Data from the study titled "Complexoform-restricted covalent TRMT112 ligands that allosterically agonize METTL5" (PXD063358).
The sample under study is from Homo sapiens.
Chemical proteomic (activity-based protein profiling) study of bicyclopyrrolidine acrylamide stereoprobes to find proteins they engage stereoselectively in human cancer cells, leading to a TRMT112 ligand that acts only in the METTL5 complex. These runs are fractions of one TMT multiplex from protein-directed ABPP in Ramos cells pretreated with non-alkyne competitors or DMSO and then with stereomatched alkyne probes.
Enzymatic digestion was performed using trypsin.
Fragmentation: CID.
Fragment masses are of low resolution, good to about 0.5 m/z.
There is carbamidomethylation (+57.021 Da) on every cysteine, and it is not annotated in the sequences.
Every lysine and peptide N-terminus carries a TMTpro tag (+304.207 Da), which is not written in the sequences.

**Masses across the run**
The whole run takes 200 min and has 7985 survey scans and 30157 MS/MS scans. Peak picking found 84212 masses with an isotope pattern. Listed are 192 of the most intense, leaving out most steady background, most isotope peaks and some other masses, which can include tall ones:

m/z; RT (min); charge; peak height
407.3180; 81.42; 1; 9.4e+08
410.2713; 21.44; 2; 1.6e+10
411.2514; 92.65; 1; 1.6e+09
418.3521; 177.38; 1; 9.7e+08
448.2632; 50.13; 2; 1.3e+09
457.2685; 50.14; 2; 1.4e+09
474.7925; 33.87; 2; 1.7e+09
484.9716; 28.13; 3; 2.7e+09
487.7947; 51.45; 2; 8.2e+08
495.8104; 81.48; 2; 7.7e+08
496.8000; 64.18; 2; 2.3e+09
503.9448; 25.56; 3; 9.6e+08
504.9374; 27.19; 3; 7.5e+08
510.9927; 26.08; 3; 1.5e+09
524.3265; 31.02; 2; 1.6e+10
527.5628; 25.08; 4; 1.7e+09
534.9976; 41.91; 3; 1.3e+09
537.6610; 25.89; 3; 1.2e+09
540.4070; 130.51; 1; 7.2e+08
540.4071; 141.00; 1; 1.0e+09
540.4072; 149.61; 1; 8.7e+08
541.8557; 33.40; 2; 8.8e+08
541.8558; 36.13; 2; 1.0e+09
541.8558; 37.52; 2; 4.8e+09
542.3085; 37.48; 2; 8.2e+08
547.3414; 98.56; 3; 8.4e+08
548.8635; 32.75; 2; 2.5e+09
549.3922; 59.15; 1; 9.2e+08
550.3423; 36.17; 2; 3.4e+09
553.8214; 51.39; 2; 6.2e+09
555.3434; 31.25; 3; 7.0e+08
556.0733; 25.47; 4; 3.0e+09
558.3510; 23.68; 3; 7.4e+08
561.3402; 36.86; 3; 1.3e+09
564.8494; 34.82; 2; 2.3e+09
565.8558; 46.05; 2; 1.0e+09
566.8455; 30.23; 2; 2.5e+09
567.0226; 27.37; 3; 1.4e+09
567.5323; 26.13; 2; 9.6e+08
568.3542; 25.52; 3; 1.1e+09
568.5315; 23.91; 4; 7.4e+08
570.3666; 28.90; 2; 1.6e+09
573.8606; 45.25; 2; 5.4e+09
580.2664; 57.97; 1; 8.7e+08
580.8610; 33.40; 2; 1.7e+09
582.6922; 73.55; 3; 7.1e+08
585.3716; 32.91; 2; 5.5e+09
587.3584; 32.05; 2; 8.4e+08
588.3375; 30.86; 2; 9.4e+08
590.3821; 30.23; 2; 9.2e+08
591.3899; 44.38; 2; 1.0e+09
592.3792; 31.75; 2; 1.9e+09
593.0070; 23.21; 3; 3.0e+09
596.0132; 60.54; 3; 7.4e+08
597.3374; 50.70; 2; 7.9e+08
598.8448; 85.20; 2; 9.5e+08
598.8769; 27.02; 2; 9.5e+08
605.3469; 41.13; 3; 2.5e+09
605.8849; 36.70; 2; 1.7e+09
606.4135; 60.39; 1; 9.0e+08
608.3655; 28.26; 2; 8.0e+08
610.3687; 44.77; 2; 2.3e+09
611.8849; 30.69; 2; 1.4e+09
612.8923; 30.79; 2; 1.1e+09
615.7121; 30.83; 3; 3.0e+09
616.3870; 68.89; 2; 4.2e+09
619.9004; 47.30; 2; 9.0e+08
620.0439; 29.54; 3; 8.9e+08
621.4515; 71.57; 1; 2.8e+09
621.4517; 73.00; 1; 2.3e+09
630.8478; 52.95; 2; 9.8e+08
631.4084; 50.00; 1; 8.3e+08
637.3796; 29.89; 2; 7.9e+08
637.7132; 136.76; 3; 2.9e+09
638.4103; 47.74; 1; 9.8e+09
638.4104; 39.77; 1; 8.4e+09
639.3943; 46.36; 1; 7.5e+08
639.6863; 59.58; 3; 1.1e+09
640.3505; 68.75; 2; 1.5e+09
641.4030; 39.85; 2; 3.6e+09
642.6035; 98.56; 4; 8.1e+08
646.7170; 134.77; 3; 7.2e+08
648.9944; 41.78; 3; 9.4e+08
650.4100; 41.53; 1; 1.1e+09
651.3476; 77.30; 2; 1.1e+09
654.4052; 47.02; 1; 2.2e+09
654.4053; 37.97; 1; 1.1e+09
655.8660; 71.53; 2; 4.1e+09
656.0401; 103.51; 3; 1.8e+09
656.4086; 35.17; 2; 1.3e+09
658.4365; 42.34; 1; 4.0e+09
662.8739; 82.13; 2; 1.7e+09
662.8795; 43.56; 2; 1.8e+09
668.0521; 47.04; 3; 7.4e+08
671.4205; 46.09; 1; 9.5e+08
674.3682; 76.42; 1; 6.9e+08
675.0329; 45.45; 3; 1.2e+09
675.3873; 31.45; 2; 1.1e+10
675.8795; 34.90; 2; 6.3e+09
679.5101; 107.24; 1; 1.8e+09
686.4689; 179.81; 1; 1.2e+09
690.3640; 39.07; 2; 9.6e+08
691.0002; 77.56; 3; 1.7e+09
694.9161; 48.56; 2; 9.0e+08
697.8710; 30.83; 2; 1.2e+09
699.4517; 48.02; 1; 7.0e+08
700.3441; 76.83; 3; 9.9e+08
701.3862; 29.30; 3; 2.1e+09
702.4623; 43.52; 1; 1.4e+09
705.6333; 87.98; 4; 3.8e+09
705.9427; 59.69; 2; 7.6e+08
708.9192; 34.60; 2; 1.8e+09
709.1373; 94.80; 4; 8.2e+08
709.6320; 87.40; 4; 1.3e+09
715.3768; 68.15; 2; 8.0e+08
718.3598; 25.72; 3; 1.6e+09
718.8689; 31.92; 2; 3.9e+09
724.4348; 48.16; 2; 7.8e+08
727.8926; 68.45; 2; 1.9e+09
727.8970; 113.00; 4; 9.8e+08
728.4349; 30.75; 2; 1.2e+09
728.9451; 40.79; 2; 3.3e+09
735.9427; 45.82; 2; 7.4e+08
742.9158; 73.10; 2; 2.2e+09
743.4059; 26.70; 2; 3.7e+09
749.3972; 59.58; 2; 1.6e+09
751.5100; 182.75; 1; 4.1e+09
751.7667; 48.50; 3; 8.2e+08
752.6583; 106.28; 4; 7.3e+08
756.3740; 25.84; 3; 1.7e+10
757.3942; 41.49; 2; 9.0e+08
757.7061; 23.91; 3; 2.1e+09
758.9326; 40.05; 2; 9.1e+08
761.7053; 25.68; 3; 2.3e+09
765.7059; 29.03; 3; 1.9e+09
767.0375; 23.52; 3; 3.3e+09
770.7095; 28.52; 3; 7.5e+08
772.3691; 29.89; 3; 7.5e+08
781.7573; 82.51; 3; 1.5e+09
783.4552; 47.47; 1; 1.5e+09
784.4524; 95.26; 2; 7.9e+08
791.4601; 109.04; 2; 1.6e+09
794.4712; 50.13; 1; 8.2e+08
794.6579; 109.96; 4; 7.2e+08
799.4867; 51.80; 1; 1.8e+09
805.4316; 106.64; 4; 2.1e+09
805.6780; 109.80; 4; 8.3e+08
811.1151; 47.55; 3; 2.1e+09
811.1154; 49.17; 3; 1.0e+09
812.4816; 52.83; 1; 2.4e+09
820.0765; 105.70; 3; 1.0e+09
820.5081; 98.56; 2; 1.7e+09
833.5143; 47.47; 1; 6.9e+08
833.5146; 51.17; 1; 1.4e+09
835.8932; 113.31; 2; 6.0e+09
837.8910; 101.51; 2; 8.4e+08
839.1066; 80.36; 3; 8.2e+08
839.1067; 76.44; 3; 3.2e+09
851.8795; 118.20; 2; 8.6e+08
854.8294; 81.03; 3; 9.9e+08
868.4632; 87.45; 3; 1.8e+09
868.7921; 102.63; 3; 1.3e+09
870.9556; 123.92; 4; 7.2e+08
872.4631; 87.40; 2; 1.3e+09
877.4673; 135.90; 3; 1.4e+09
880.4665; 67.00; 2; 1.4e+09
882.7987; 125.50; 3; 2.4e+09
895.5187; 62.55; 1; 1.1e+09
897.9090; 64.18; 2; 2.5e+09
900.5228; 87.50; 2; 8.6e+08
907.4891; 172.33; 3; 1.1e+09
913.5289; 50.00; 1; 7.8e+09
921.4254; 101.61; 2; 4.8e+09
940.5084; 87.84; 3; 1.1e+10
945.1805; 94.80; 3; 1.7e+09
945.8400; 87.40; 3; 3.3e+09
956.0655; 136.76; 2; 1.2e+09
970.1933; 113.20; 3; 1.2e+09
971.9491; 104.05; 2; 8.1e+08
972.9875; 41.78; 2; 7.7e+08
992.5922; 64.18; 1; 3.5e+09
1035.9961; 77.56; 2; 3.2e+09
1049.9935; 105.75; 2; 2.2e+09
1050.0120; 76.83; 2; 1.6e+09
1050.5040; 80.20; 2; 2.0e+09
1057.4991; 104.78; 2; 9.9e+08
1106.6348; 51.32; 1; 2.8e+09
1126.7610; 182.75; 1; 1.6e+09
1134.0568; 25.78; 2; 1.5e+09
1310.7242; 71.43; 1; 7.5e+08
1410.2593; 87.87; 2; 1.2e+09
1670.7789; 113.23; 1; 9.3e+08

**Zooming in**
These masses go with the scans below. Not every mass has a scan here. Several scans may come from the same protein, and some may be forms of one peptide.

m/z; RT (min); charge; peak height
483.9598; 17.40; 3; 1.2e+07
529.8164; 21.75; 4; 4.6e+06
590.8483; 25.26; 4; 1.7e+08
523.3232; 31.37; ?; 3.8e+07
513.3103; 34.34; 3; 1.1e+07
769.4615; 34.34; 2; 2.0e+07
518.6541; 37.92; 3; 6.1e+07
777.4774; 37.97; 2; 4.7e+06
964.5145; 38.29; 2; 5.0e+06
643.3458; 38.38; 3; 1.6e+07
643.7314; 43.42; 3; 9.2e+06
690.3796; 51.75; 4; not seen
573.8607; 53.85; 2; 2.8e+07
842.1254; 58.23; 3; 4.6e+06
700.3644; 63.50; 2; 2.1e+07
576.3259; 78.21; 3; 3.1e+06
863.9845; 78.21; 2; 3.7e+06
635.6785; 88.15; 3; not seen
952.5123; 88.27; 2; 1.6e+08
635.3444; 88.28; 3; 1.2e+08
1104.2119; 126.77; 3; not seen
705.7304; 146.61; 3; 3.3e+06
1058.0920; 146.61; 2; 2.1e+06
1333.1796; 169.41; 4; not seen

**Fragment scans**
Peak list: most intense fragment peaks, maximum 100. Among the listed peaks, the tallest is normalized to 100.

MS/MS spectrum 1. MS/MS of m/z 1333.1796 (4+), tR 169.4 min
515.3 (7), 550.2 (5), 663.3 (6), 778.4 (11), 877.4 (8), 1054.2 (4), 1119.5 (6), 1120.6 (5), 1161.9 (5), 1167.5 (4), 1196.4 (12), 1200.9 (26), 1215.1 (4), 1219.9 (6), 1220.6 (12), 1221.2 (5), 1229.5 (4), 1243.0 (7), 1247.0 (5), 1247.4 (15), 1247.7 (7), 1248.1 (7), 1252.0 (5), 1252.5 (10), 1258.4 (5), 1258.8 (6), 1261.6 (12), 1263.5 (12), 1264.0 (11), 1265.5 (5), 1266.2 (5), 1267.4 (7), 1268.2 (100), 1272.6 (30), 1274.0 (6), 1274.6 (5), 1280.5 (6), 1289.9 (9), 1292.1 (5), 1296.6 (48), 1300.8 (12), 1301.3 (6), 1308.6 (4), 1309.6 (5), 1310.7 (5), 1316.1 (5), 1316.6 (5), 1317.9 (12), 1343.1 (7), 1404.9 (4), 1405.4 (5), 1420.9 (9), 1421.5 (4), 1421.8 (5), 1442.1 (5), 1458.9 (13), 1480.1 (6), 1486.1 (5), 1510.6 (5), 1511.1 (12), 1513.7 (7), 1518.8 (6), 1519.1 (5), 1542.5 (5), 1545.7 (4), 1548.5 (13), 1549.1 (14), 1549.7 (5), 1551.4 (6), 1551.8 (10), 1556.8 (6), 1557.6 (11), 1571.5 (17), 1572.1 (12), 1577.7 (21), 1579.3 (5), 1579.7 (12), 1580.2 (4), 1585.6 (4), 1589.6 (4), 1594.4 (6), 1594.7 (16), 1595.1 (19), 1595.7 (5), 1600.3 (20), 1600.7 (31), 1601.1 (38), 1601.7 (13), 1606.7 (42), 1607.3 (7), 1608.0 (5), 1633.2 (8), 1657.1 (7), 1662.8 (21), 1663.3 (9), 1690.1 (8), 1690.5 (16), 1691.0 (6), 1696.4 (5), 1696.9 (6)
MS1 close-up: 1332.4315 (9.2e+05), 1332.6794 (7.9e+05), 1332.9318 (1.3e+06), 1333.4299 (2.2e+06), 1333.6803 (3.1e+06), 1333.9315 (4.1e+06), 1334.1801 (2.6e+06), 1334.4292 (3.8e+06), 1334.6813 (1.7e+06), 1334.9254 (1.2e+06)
Fragment annotation: -
ID: unassigned

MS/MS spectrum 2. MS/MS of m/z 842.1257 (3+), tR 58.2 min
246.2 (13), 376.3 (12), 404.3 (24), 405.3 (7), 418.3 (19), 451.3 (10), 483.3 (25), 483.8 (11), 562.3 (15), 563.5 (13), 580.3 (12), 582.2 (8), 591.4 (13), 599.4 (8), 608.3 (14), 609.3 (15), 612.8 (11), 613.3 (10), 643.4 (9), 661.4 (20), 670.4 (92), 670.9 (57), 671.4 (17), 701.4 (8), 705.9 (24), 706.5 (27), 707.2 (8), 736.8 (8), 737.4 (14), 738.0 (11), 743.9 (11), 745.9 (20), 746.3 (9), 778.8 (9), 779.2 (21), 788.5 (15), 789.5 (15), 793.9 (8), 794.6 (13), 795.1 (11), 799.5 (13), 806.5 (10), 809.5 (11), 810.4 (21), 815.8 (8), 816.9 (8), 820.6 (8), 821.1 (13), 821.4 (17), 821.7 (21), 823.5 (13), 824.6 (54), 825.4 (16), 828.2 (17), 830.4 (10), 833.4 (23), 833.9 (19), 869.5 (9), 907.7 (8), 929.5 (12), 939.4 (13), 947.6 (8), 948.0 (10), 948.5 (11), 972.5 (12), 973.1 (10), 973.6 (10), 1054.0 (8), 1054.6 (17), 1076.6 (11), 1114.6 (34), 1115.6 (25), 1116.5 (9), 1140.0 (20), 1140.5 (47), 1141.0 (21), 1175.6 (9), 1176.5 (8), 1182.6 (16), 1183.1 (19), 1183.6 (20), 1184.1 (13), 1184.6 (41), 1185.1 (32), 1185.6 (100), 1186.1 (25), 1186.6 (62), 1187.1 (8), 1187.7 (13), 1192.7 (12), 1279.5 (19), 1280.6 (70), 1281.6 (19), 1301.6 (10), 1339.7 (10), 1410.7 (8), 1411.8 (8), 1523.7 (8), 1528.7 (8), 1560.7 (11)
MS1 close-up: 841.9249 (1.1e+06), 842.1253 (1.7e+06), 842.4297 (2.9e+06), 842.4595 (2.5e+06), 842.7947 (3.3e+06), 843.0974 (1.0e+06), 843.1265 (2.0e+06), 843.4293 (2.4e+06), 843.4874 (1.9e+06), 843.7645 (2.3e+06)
Fragment annotation:
246.2  y2
418.3  y4 or b1
612.8  b5++
670.4  b6++
705.9  b7++
788.5  y8
869.5  b10++
947.6  b3-H2O
948.0  b12++
1054.0  y17++ or b14++
1114.6  y11
1115.6  y11 isotope
1140.5  b16++
1175.6  b17++
1185.6  y12
1339.7  b6
1410.7  b7
1411.8  b7 isotope
ID: IKDCVDAPTQGTVLGDAR 0.99
From: Large neutral amino acids transporter small subunit 3 (SLC43A1, O75387)

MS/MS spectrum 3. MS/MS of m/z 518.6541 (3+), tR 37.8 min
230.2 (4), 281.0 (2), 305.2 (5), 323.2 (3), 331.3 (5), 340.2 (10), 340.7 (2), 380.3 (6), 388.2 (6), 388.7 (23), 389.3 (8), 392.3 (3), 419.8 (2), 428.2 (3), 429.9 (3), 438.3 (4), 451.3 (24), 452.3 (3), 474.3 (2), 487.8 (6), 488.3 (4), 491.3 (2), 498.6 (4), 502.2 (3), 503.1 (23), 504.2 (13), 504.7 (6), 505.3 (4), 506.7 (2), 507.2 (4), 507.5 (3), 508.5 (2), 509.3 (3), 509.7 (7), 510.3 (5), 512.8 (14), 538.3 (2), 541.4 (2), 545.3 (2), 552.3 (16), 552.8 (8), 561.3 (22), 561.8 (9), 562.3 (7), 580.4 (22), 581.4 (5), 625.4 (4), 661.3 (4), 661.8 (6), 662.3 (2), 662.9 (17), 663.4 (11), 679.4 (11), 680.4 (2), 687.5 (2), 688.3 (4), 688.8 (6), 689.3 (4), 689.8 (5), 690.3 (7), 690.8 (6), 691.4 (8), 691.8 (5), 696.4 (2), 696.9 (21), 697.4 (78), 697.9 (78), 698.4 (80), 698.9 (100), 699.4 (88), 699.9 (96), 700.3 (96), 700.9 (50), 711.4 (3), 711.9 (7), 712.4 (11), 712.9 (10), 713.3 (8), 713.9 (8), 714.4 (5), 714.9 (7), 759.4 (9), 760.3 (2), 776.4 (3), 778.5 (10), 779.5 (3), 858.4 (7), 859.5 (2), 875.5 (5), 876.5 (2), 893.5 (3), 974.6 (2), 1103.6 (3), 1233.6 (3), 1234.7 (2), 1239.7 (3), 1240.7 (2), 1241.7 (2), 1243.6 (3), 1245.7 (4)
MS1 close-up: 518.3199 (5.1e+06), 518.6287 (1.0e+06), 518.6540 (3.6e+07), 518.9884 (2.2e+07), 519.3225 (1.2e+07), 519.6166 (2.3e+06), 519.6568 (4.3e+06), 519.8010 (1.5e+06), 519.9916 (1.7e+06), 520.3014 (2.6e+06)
Fragment annotation:
340.2  y3++
388.7  b4++
392.3  b1
451.3  y1
452.3  y1 isotope
512.8  p-H2O+++
552.3  b7++
580.4  y2
581.4  y2 isotope
679.4  y3
680.4  y3 isotope
759.4  b4-NH3
760.3  b4-NH3 isotope
776.4  b4
778.5  y4
779.5  y4 isotope
893.5  y5
974.6  b6
1103.6  b7
ID: SLRDVVEK 0.90
From: Leukocyte antigen CD37 (CD37, P11049)

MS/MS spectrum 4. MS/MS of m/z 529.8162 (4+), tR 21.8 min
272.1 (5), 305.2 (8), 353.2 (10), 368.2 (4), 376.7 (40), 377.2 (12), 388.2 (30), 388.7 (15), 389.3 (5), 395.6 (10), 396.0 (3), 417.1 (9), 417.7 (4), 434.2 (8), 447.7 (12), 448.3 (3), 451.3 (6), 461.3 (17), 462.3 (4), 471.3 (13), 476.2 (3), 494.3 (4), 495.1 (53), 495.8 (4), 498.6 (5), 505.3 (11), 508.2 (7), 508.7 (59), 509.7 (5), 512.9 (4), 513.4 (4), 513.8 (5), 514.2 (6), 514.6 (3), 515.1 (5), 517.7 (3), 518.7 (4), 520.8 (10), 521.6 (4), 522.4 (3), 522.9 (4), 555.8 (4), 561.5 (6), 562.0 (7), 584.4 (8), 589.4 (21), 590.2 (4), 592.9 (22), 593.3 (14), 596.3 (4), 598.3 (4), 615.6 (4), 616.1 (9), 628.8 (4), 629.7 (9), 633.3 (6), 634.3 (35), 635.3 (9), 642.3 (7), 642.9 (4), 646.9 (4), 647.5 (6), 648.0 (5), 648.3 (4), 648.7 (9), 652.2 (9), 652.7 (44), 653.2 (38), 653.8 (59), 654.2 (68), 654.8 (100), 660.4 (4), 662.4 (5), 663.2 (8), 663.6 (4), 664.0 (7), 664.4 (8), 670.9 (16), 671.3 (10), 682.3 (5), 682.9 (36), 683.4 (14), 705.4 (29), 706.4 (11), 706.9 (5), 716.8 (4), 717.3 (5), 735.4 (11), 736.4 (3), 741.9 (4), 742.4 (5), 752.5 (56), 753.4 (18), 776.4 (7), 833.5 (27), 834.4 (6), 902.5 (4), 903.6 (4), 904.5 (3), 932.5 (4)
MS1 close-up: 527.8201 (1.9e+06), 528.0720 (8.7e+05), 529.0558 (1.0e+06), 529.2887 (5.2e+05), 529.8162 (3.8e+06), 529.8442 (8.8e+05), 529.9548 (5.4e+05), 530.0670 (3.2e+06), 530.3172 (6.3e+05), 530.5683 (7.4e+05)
Fragment annotation:
272.1  y2
376.7  y7++
434.2  b1
495.1  y12+++
505.3  b2
584.4  y5
592.9  y8++
634.3  b3
635.3  b3 isotope
670.9  y10++
682.9  b8++
705.4  b4
752.5  y7
753.4  y7 isotope
776.4  b5
833.5  b6
834.4  b6 isotope
932.5  b7
ID: EAEAAGVKPAGVRPR 0.99
From: Ankyrin repeat and SAM domain-containing protein 1A (ANKS1A, Q92625)

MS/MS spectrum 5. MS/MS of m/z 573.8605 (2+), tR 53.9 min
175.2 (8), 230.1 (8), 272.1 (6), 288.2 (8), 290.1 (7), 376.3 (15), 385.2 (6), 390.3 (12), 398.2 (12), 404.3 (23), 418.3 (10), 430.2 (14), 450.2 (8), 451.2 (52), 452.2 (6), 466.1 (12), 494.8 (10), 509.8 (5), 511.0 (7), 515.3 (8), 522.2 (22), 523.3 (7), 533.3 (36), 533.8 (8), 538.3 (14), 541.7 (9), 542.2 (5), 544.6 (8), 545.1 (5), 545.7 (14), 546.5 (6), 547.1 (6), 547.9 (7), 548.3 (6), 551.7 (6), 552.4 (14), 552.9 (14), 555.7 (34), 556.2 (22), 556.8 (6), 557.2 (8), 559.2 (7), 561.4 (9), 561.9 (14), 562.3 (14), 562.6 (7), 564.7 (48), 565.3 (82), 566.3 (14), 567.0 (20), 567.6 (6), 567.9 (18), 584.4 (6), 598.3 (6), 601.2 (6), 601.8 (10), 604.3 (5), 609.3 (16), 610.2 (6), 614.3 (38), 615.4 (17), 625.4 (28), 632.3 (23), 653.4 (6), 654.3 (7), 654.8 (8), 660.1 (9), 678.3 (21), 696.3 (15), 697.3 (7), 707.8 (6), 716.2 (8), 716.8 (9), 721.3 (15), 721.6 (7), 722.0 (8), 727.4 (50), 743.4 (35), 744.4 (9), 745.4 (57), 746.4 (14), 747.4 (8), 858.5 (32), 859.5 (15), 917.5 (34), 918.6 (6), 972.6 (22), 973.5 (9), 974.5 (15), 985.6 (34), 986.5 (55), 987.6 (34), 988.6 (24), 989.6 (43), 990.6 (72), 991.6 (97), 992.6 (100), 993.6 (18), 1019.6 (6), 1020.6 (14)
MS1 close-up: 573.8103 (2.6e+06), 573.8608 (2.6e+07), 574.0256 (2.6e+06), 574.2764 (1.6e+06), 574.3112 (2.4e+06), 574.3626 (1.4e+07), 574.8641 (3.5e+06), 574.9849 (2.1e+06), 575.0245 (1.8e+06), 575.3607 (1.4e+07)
Fragment annotation:
175.2  y1
272.1  y2-NH3
376.3  a1
385.2  y3-NH3
404.3  b1
533.3  b2
565.3  p-H2O++
604.3  a3
614.3  y5
615.4  y5 isotope
632.3  b3
727.4  b4-H2O
743.4  y6
744.4  y6 isotope
745.4  b4
746.4  b4 isotope
858.5  b5
859.5  b5 isotope
972.6  b6
973.5  b6 isotope
ID: VEVLINR 0.98
From: Synaptonemal complex central element protein 1 (SYCE1, Q8N0S2)

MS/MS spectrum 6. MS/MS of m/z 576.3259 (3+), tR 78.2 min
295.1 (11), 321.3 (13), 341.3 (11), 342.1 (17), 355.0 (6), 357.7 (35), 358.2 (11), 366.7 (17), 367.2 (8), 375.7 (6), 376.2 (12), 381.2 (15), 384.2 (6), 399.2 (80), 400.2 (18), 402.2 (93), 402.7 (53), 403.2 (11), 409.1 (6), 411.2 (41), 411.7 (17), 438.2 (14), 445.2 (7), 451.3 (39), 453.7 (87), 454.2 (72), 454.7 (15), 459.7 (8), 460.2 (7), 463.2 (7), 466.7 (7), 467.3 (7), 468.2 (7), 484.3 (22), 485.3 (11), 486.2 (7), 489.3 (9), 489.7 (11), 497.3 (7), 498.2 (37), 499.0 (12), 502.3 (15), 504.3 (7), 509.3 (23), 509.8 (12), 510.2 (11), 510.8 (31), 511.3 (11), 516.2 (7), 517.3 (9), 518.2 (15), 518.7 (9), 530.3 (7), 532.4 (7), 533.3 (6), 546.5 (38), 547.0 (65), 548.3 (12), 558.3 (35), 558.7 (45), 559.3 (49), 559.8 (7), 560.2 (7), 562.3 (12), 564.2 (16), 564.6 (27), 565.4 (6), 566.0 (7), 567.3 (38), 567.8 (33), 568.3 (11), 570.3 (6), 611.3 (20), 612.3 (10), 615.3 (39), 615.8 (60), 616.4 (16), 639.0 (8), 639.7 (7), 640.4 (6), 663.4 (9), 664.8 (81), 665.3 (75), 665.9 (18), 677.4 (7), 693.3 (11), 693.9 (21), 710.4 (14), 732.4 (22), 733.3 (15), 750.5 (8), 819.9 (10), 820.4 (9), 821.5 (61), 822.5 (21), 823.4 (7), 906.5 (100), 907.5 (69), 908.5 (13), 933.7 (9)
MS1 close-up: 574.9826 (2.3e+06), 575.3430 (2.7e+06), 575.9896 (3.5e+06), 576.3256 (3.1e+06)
Fragment annotation:
342.1  y3
376.2  b1
381.2  y4-H2O
399.2  y4
400.2  y4 isotope
453.7  y9++
459.7  b7++
463.2  b2
489.3  y10++
498.2  y5
509.3  b8++
548.3  a3
559.3  b9++
611.3  y6
612.3  y6 isotope
615.8  b10++
663.4  b4
664.8  b11++
693.3  b12++
710.4  y7
750.5  b5
821.5  b6
822.5  b6 isotope
906.5  y9
907.5  y9 isotope
ID: ASLSSAPVVLVGDHA 0.99
From: MAP kinase-interacting serine/threonine-protein kinase 2 (MKNK2, Q9HBH9)

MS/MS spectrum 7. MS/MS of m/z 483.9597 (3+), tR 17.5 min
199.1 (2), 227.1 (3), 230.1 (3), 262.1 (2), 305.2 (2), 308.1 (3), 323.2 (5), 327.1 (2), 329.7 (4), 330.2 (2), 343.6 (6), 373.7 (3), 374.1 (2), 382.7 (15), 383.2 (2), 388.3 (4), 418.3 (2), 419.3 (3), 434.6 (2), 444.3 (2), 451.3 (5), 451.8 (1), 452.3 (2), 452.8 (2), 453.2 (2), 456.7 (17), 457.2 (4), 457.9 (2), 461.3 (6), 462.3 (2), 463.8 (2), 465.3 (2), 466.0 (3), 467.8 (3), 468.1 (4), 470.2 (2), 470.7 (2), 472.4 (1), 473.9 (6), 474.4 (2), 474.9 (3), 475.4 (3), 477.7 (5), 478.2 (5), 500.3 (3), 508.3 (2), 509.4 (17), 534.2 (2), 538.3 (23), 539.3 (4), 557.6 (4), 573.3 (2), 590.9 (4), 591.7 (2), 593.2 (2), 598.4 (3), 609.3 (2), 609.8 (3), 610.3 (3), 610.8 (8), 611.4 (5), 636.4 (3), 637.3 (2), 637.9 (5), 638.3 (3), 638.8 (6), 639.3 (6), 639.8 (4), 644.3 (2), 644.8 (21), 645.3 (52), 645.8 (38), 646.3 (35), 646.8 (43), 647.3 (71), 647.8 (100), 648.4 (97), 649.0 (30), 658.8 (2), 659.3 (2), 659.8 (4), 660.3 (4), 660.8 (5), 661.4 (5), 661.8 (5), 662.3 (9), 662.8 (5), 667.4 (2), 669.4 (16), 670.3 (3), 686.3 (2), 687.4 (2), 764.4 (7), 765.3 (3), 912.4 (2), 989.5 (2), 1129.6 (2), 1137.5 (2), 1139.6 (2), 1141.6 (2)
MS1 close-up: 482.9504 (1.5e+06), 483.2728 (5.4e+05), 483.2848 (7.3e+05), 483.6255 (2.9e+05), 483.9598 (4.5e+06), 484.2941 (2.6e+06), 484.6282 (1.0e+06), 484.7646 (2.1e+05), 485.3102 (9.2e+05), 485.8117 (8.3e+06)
Fragment annotation:
382.7  y4++
451.3  y1
456.7  b6++
461.3  b1
462.3  b1 isotope
500.3  b7++
538.3  y2
539.3  y2 isotope
598.4  b3-NH3
669.4  b4-NH3
670.3  b4-NH3 isotope
764.4  y4
765.3  y4 isotope
ID: RPGAPESK 0.90
From: HLA class II histocompatibility antigen gamma chain (CD74, P04233)

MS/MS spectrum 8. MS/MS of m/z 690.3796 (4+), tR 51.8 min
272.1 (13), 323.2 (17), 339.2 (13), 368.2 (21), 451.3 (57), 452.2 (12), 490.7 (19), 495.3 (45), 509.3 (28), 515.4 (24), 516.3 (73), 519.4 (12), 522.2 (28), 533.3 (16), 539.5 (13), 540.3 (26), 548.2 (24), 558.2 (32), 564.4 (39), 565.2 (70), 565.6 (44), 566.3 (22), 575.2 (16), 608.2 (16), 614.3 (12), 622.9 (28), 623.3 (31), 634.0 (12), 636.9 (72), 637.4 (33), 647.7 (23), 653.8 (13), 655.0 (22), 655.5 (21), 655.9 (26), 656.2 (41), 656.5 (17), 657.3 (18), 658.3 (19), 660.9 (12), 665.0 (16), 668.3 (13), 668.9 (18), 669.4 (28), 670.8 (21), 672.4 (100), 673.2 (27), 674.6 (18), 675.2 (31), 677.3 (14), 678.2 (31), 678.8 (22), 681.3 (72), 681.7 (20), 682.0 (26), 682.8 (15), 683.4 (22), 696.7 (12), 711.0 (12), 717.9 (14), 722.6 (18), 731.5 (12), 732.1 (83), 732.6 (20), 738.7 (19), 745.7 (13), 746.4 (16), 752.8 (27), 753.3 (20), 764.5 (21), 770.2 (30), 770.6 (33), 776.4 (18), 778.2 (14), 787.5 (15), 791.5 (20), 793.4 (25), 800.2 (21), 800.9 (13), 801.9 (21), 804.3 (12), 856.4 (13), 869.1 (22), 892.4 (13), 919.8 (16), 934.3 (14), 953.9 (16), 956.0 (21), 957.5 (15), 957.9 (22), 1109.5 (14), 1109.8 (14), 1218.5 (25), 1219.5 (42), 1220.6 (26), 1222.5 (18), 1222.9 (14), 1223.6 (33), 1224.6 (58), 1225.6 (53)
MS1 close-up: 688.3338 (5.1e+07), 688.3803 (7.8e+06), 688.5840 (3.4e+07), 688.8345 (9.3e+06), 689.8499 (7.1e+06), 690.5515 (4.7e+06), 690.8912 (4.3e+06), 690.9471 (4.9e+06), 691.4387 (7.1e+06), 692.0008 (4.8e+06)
Fragment annotation: -
ID: unknown

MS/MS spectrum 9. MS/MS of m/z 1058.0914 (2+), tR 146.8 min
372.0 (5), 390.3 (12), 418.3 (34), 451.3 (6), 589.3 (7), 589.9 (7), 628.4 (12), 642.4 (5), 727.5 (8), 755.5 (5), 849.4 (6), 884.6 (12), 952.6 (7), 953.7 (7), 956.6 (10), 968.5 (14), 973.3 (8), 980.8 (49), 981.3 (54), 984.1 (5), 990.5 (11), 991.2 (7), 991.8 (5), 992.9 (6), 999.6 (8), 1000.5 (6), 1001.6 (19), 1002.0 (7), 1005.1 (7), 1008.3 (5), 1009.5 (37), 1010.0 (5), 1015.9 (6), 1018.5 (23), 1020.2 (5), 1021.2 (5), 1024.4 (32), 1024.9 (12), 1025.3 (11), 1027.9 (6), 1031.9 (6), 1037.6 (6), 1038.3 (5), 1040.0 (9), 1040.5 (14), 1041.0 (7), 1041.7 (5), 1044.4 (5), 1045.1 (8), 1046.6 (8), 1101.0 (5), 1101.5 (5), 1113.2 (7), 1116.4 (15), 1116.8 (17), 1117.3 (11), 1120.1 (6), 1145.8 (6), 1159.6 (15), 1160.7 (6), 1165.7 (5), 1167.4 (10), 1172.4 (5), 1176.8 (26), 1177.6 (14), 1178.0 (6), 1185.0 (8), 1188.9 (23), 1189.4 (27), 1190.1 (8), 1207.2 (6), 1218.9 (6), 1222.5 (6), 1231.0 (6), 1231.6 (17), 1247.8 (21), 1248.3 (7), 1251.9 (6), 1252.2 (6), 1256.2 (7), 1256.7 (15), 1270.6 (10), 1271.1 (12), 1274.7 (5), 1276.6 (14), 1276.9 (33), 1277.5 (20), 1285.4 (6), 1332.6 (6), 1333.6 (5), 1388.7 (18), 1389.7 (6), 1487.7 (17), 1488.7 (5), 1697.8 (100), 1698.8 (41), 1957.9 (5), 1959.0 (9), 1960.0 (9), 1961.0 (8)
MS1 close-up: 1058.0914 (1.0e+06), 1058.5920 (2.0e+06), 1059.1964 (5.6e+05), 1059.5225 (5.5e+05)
Fragment annotation:
390.3  a1
418.3  b1
628.4  b3
642.4  y6
727.5  b4
755.5  y7
849.4  y15++
884.6  y8
956.6  b6
999.6  y9
1000.5  y9 isotope
1116.8  b7
1159.6  y10
1160.7  y10 isotope
1231.6  b8
1274.7  y11
1388.7  y12
1389.7  y12 isotope
1487.7  y13
1488.7  y13 isotope
1697.8  y15
1698.8  y15 isotope
ID: LPIVNDCDELVAIIAR 0.99
From: Inosine-5'-monophosphate dehydrogenase 1 (IMPDH1, P20839)

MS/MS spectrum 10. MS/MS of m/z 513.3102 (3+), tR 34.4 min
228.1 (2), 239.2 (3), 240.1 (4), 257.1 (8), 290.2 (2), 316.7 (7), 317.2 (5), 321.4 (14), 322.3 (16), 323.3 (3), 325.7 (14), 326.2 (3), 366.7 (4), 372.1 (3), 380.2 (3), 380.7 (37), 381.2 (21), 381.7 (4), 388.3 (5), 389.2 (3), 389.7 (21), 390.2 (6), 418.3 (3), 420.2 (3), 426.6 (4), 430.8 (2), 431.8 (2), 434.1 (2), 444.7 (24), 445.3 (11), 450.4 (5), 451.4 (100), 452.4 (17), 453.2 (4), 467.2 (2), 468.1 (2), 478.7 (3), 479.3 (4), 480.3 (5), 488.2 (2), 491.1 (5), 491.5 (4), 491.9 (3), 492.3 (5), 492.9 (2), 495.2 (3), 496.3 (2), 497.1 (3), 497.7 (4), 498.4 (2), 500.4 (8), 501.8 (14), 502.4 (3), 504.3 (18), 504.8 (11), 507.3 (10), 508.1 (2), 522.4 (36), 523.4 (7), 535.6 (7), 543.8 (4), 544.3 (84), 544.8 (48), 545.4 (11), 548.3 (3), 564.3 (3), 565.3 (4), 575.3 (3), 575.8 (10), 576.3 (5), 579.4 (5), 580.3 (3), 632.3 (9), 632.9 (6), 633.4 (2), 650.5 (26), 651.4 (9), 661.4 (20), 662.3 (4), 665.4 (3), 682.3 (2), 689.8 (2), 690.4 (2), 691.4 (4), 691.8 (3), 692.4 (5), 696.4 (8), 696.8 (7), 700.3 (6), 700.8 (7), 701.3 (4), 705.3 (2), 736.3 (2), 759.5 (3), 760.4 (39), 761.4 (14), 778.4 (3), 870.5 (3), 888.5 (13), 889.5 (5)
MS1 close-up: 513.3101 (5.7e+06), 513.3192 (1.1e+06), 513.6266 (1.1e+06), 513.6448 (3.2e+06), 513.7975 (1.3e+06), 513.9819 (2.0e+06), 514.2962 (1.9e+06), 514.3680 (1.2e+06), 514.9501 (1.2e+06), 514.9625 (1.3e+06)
Fragment annotation:
325.7  y3++
380.7  b4++
389.7  y4++
418.3  b1
444.7  b5++
451.4  y1
452.4  y1 isotope
507.3  p-H2O+++
522.4  y2
523.4  y2 isotope
544.3  b7++
650.5  y3
651.4  y3 isotope
661.4  b3
662.3  b3 isotope
760.4  b4
761.4  b4 isotope
778.4  y4
888.5  b5
889.5  b5 isotope
ID: INEVQQAK 0.99
From: Synaptonemal complex central element protein 1 (SYCE1, Q8N0S2)

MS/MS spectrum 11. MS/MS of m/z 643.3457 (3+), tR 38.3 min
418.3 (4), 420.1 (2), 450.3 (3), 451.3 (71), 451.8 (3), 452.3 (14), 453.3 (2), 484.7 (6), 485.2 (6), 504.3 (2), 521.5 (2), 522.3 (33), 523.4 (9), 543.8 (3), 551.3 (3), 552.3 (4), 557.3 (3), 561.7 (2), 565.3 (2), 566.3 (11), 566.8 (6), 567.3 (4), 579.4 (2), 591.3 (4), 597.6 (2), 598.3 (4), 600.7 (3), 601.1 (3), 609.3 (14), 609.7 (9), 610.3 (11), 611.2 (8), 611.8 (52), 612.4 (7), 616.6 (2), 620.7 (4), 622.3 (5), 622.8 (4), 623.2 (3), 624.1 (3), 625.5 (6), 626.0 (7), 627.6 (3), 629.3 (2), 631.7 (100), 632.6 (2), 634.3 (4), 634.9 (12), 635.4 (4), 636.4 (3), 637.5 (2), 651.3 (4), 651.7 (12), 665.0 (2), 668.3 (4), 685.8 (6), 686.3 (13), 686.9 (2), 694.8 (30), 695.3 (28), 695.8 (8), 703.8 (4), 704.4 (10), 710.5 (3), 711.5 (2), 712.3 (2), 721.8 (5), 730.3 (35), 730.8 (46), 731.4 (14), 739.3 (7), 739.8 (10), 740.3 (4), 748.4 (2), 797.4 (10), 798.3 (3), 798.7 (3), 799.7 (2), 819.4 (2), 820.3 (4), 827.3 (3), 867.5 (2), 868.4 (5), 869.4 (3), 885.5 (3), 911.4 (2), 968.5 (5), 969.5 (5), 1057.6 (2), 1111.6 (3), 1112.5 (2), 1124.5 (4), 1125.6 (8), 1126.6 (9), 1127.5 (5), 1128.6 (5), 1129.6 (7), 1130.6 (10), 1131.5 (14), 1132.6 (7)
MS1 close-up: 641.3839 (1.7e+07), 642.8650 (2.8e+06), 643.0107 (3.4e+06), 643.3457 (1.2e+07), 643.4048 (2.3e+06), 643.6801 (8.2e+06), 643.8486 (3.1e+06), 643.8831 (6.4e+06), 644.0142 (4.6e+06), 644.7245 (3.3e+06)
Fragment annotation:
451.3  y1
504.3  y2-H2O
522.3  y2
523.4  y2 isotope
551.3  b2-H2O
566.3  y8++ or b7++
609.3  y3
609.7  b8++
668.3  b3
694.8  b10-H2O++
710.5  y4
730.3  b11-H2O++
730.8  y11++
739.8  b11++
797.4  y5 or b4
968.5  b6
1131.5  y8 or b7
ID: YTVENGYSTSAK 0.99
From: DNA polymerase delta catalytic subunit (POLD1, P28340)

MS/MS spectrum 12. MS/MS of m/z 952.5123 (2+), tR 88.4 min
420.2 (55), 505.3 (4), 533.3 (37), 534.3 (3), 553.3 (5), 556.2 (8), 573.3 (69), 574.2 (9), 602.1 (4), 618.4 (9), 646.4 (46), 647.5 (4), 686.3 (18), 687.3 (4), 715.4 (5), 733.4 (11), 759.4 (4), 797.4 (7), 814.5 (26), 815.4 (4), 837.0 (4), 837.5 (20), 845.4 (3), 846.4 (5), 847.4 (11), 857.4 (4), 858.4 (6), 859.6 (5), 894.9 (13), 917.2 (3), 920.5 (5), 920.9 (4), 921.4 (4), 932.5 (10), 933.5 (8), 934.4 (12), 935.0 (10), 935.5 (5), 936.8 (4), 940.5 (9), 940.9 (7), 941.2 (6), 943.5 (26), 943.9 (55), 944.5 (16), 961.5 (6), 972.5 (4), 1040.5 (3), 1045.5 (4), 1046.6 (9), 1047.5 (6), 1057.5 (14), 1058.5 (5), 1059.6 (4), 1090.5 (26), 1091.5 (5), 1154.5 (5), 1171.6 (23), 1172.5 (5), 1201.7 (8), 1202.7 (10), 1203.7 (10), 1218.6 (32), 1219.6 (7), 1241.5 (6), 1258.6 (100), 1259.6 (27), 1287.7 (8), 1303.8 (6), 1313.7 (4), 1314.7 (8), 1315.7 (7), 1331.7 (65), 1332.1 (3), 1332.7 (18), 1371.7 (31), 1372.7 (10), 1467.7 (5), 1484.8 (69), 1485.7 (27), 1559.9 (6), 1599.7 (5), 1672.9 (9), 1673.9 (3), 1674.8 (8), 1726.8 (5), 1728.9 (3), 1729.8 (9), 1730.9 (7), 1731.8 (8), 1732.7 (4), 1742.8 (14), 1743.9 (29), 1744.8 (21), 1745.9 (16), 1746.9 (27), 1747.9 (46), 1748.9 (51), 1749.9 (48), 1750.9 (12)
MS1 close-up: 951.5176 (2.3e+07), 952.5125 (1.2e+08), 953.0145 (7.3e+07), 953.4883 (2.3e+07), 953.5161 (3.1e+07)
Fragment annotation:
420.2  b1
505.3  a2
533.3  b2
534.3  b2 isotope
556.2  y5-NH3
573.3  y5
574.2  y5 isotope
618.4  a3
646.4  b3
647.5  b3 isotope
686.3  y6
687.3  y6 isotope
715.4  b4-H2O
733.4  b4
797.4  y7-NH3
814.5  y7
815.4  y7 isotope
847.4  b5
943.5  y8 or b6-H2O
943.9  p-H2O++
961.5  b6
1040.5  y9-NH3
1057.5  y9
1058.5  y9 isotope
1090.5  b7
1091.5  b7 isotope
1154.5  y10-NH3
1171.6  y10
1172.5  y10 isotope
1201.7  b8-NH3
1218.6  b8
1219.6  b8 isotope
1241.5  y11-NH3
1258.6  y11
1259.6  y11 isotope
1303.8  a9
1313.7  b9-H2O
1314.7  b9-NH3
1315.7  b9-NH3 isotope
1331.7  b9
1371.7  y12
1372.7  y12 isotope
1467.7  y13-NH3
1484.8  y13
1485.7  y13 isotope
1559.9  b11
1672.9  b12
1673.9  b12 isotope
1729.8  b13
1730.9  b13 isotope
ID: DLISNNEQLPMLGR 0.99
From: HLA class II histocompatibility antigen gamma chain (CD74, P04233)

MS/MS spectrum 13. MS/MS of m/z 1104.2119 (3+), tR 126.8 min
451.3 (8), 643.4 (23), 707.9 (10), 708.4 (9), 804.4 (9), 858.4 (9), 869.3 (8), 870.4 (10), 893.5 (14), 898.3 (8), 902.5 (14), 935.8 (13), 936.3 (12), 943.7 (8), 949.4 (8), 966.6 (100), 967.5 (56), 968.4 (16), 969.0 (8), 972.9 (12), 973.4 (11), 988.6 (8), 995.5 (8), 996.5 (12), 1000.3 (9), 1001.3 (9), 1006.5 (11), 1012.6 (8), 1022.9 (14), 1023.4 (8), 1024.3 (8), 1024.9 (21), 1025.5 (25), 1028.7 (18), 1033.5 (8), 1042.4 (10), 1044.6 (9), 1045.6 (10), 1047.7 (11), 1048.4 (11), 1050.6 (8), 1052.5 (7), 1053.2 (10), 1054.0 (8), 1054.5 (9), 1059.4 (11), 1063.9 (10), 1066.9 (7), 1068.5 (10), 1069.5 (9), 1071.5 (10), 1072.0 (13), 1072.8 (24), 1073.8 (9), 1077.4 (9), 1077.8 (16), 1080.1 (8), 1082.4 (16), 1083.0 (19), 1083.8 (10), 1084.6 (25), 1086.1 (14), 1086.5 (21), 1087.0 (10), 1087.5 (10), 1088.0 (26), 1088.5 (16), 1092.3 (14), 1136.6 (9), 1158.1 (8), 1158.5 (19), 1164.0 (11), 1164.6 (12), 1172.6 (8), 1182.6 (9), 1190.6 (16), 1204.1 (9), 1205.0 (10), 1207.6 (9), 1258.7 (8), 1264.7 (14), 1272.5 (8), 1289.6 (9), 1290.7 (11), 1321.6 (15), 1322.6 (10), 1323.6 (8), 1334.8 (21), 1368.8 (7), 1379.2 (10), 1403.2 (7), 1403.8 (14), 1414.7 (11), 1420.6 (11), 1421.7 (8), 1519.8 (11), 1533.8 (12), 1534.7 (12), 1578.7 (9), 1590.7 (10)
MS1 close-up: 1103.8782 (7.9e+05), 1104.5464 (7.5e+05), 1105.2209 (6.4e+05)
Fragment annotation:
643.4  y5
869.3  y7
893.5  b5
966.6  y8
967.5  y8 isotope
988.6  b6-H2O
1006.5  b6
1052.5  y18++
1086.5  y9-NH3
1088.0  y19++
1172.6  b18++ or y10-H2O
1190.6  y10
1289.6  y11
1321.6  b9
1322.6  b9 isotope
1420.6  b10
1421.7  b10 isotope
1533.8  b11
1534.7  b11 isotope
1590.7  y14
ID: ATQCQLEADVLWSDVVSHPPEGPWQR isolated at M+1 0.99
From: DNA polymerase delta catalytic subunit (POLD1, P28340)

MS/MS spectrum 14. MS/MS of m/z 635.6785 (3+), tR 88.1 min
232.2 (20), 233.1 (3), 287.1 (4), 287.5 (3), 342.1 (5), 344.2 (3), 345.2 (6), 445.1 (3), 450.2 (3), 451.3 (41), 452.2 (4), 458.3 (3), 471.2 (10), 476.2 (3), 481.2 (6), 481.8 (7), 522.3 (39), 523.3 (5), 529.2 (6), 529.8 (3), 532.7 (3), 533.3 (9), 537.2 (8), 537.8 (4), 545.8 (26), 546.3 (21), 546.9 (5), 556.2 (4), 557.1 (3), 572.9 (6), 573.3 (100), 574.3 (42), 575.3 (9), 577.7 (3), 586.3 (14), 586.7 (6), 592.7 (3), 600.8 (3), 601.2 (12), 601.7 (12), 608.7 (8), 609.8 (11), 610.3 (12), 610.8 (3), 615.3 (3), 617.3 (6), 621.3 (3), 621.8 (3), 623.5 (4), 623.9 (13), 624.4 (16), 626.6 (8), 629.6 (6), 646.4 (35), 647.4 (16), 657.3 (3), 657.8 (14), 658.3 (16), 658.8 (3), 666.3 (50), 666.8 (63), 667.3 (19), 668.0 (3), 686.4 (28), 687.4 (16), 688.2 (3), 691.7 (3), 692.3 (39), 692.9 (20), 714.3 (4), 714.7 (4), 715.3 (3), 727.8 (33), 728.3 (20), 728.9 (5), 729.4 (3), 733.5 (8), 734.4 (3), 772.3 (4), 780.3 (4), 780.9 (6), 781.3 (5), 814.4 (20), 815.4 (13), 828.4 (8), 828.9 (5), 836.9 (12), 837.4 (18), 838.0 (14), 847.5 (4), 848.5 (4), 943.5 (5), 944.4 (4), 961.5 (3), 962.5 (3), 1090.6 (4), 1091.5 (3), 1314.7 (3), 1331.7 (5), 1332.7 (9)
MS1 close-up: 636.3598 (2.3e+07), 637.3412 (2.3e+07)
Fragment annotation:
232.2  y2
345.2  y3
458.3  y4-H2O
476.2  y4
533.3  b2
545.8  b7++
573.3  y5
574.3  y5 isotope
586.3  y10++
610.3  b8++
646.4  b3
647.4  b3 isotope
666.8  b9++
686.4  y6
687.4  y6 isotope
733.5  b4
734.4  b4 isotope
814.4  y7
815.4  y7 isotope
837.4  b12++
847.5  b5
943.5  y8
961.5  b6
1090.6  b7
1091.5  b7 isotope
1331.7  b9
ID: DLISNNEQLPMLGR isolated at M+1 0.99
From: HLA class II histocompatibility antigen gamma chain (CD74, P04233)

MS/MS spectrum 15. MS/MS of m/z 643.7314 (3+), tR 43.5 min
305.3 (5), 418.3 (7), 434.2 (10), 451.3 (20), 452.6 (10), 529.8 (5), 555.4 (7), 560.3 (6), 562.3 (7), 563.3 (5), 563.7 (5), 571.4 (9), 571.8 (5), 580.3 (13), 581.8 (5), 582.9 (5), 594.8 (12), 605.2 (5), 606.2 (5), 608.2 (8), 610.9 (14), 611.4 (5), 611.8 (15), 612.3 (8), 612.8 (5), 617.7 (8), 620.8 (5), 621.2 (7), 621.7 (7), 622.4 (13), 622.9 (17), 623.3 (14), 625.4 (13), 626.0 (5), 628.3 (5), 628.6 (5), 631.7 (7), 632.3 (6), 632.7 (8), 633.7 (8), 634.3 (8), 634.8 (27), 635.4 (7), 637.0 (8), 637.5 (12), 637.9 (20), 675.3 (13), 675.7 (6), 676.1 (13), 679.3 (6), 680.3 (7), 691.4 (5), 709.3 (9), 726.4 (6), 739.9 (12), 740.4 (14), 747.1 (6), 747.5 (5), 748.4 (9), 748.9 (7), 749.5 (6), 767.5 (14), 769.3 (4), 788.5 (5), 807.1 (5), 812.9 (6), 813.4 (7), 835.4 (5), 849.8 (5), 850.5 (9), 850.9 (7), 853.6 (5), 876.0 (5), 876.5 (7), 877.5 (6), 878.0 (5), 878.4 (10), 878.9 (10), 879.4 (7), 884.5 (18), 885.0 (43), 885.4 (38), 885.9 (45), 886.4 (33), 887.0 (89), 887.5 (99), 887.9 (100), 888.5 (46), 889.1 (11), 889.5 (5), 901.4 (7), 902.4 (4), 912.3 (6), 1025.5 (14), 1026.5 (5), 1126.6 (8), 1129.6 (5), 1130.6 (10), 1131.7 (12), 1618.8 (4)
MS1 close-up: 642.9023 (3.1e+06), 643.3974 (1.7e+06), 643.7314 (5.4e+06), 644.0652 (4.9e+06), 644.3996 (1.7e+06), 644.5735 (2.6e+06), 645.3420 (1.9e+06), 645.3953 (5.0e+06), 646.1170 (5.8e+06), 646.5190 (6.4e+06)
Fragment annotation:
434.2  b1
451.3  y1
571.4  y4++
580.3  y2
610.9  b5++
637.9  p-H2O+++
675.3  b3 or b6++
691.4  y3-H2O
709.3  y3
740.4  b7++
748.4  y7++
788.5  b4
ID: EQLLKEEK 0.90
From: Synaptonemal complex central element protein 1 (SYCE1, Q8N0S2)

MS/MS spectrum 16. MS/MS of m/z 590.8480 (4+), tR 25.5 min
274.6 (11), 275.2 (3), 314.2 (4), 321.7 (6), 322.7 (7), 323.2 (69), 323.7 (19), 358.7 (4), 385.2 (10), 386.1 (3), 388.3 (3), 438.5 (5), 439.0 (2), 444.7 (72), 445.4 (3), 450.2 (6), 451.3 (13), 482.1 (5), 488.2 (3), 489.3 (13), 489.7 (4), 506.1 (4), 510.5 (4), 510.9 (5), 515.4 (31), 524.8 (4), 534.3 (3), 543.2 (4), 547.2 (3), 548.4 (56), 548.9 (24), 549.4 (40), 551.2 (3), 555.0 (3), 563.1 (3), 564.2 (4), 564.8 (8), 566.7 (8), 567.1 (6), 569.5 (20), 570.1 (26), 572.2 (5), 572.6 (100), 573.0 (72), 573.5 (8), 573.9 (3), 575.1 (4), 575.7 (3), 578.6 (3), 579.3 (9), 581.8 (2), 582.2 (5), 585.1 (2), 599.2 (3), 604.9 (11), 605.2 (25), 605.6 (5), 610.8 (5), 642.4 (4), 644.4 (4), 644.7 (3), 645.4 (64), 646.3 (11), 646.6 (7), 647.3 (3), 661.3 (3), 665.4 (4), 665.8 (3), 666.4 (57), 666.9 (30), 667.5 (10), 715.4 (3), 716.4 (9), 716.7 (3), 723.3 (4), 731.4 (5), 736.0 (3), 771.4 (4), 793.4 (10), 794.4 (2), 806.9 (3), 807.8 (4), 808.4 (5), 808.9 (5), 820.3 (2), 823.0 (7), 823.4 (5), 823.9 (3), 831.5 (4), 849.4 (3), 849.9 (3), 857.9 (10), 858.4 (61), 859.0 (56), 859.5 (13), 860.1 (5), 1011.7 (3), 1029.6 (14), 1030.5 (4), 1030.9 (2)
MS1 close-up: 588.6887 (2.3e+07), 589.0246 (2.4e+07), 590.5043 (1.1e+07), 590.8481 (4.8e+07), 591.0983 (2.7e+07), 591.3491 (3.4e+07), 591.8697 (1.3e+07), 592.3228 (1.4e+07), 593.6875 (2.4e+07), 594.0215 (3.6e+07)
Fragment annotation:
274.6  y2++
323.2  y3++
444.7  b6+++
451.3  y1
515.4  y7++
548.4  y2
573.0  b10+++
605.2  b11+++
642.4  b3
645.4  y3
646.3  y3 isotope
666.4  b6++
716.4  y4
771.4  b4
831.5  y5
858.4  b10++
1029.6  y7
1030.5  y7 isotope
ID: HSLEQKPTDAPPK 0.99
From: HLA class II histocompatibility antigen gamma chain (CD74, P04233)

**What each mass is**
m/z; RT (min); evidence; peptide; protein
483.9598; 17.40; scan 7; RPGAPESK; CD74
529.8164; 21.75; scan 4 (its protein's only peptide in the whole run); EAEAAGVKPAGVRPR; ANKS1A (rests on one peptide)
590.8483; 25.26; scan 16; HSLEQKPTDAPPK; CD74
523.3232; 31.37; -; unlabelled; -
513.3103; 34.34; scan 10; INEVQQAK; SYCE1
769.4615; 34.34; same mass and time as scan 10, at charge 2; INEVQQAK; SYCE1
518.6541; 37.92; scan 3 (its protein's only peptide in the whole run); SLRDVVEK; CD37 (rests on one peptide)
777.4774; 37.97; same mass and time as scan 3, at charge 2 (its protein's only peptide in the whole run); SLRDVVEK; CD37 (rests on one peptide)
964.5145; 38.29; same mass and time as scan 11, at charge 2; YTVENGYSTSAK; POLD1
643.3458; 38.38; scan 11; YTVENGYSTSAK; POLD1
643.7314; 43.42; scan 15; EQLLKEEK; SYCE1
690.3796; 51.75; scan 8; unlabelled; -
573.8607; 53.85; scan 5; VEVLINR; SYCE1
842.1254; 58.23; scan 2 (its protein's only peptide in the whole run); IKDCVDAPTQGTVLGDAR; SLC43A1 (rests on one peptide)
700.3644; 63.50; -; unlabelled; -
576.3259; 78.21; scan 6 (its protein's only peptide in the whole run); ASLSSAPVVLVGDHA; MKNK2 (rests on one peptide)
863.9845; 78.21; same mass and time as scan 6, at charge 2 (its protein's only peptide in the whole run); ASLSSAPVVLVGDHA; MKNK2 (rests on one peptide)
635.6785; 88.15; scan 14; DLISNNEQLPMLGR isolated at M+1; CD74
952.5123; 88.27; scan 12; DLISNNEQLPMLGR; CD74
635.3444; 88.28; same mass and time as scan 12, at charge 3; DLISNNEQLPMLGR; CD74
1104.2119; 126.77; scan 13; ATQCQLEADVLWSDVVSHPPEGPWQR isolated at M+1; POLD1
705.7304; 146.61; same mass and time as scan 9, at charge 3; LPIVNDCDELVAIIAR; IMPDH1
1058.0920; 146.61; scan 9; LPIVNDCDELVAIIAR; IMPDH1
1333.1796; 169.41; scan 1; unlabelled; -

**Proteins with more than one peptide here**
- Scans 5, 10 and 15: 3 peptides of Synaptonemal complex central element protein 1 (SYCE1, Q8N0S2). These scans cover residues 53-67 and 193-200 of its 351 residues.
- Scans 7, 12, 14 and 16: 3 peptides of HLA class II histocompatibility antigen gamma chain (CD74, P04233). These scans cover residues 22-43 and 196-208 of its 296 residues.
- Scans 11 and 13: 2 peptides of DNA polymerase delta catalytic subunit (POLD1, P28340). These scans cover residues 281-306 and 739-750 of its 1107 residues.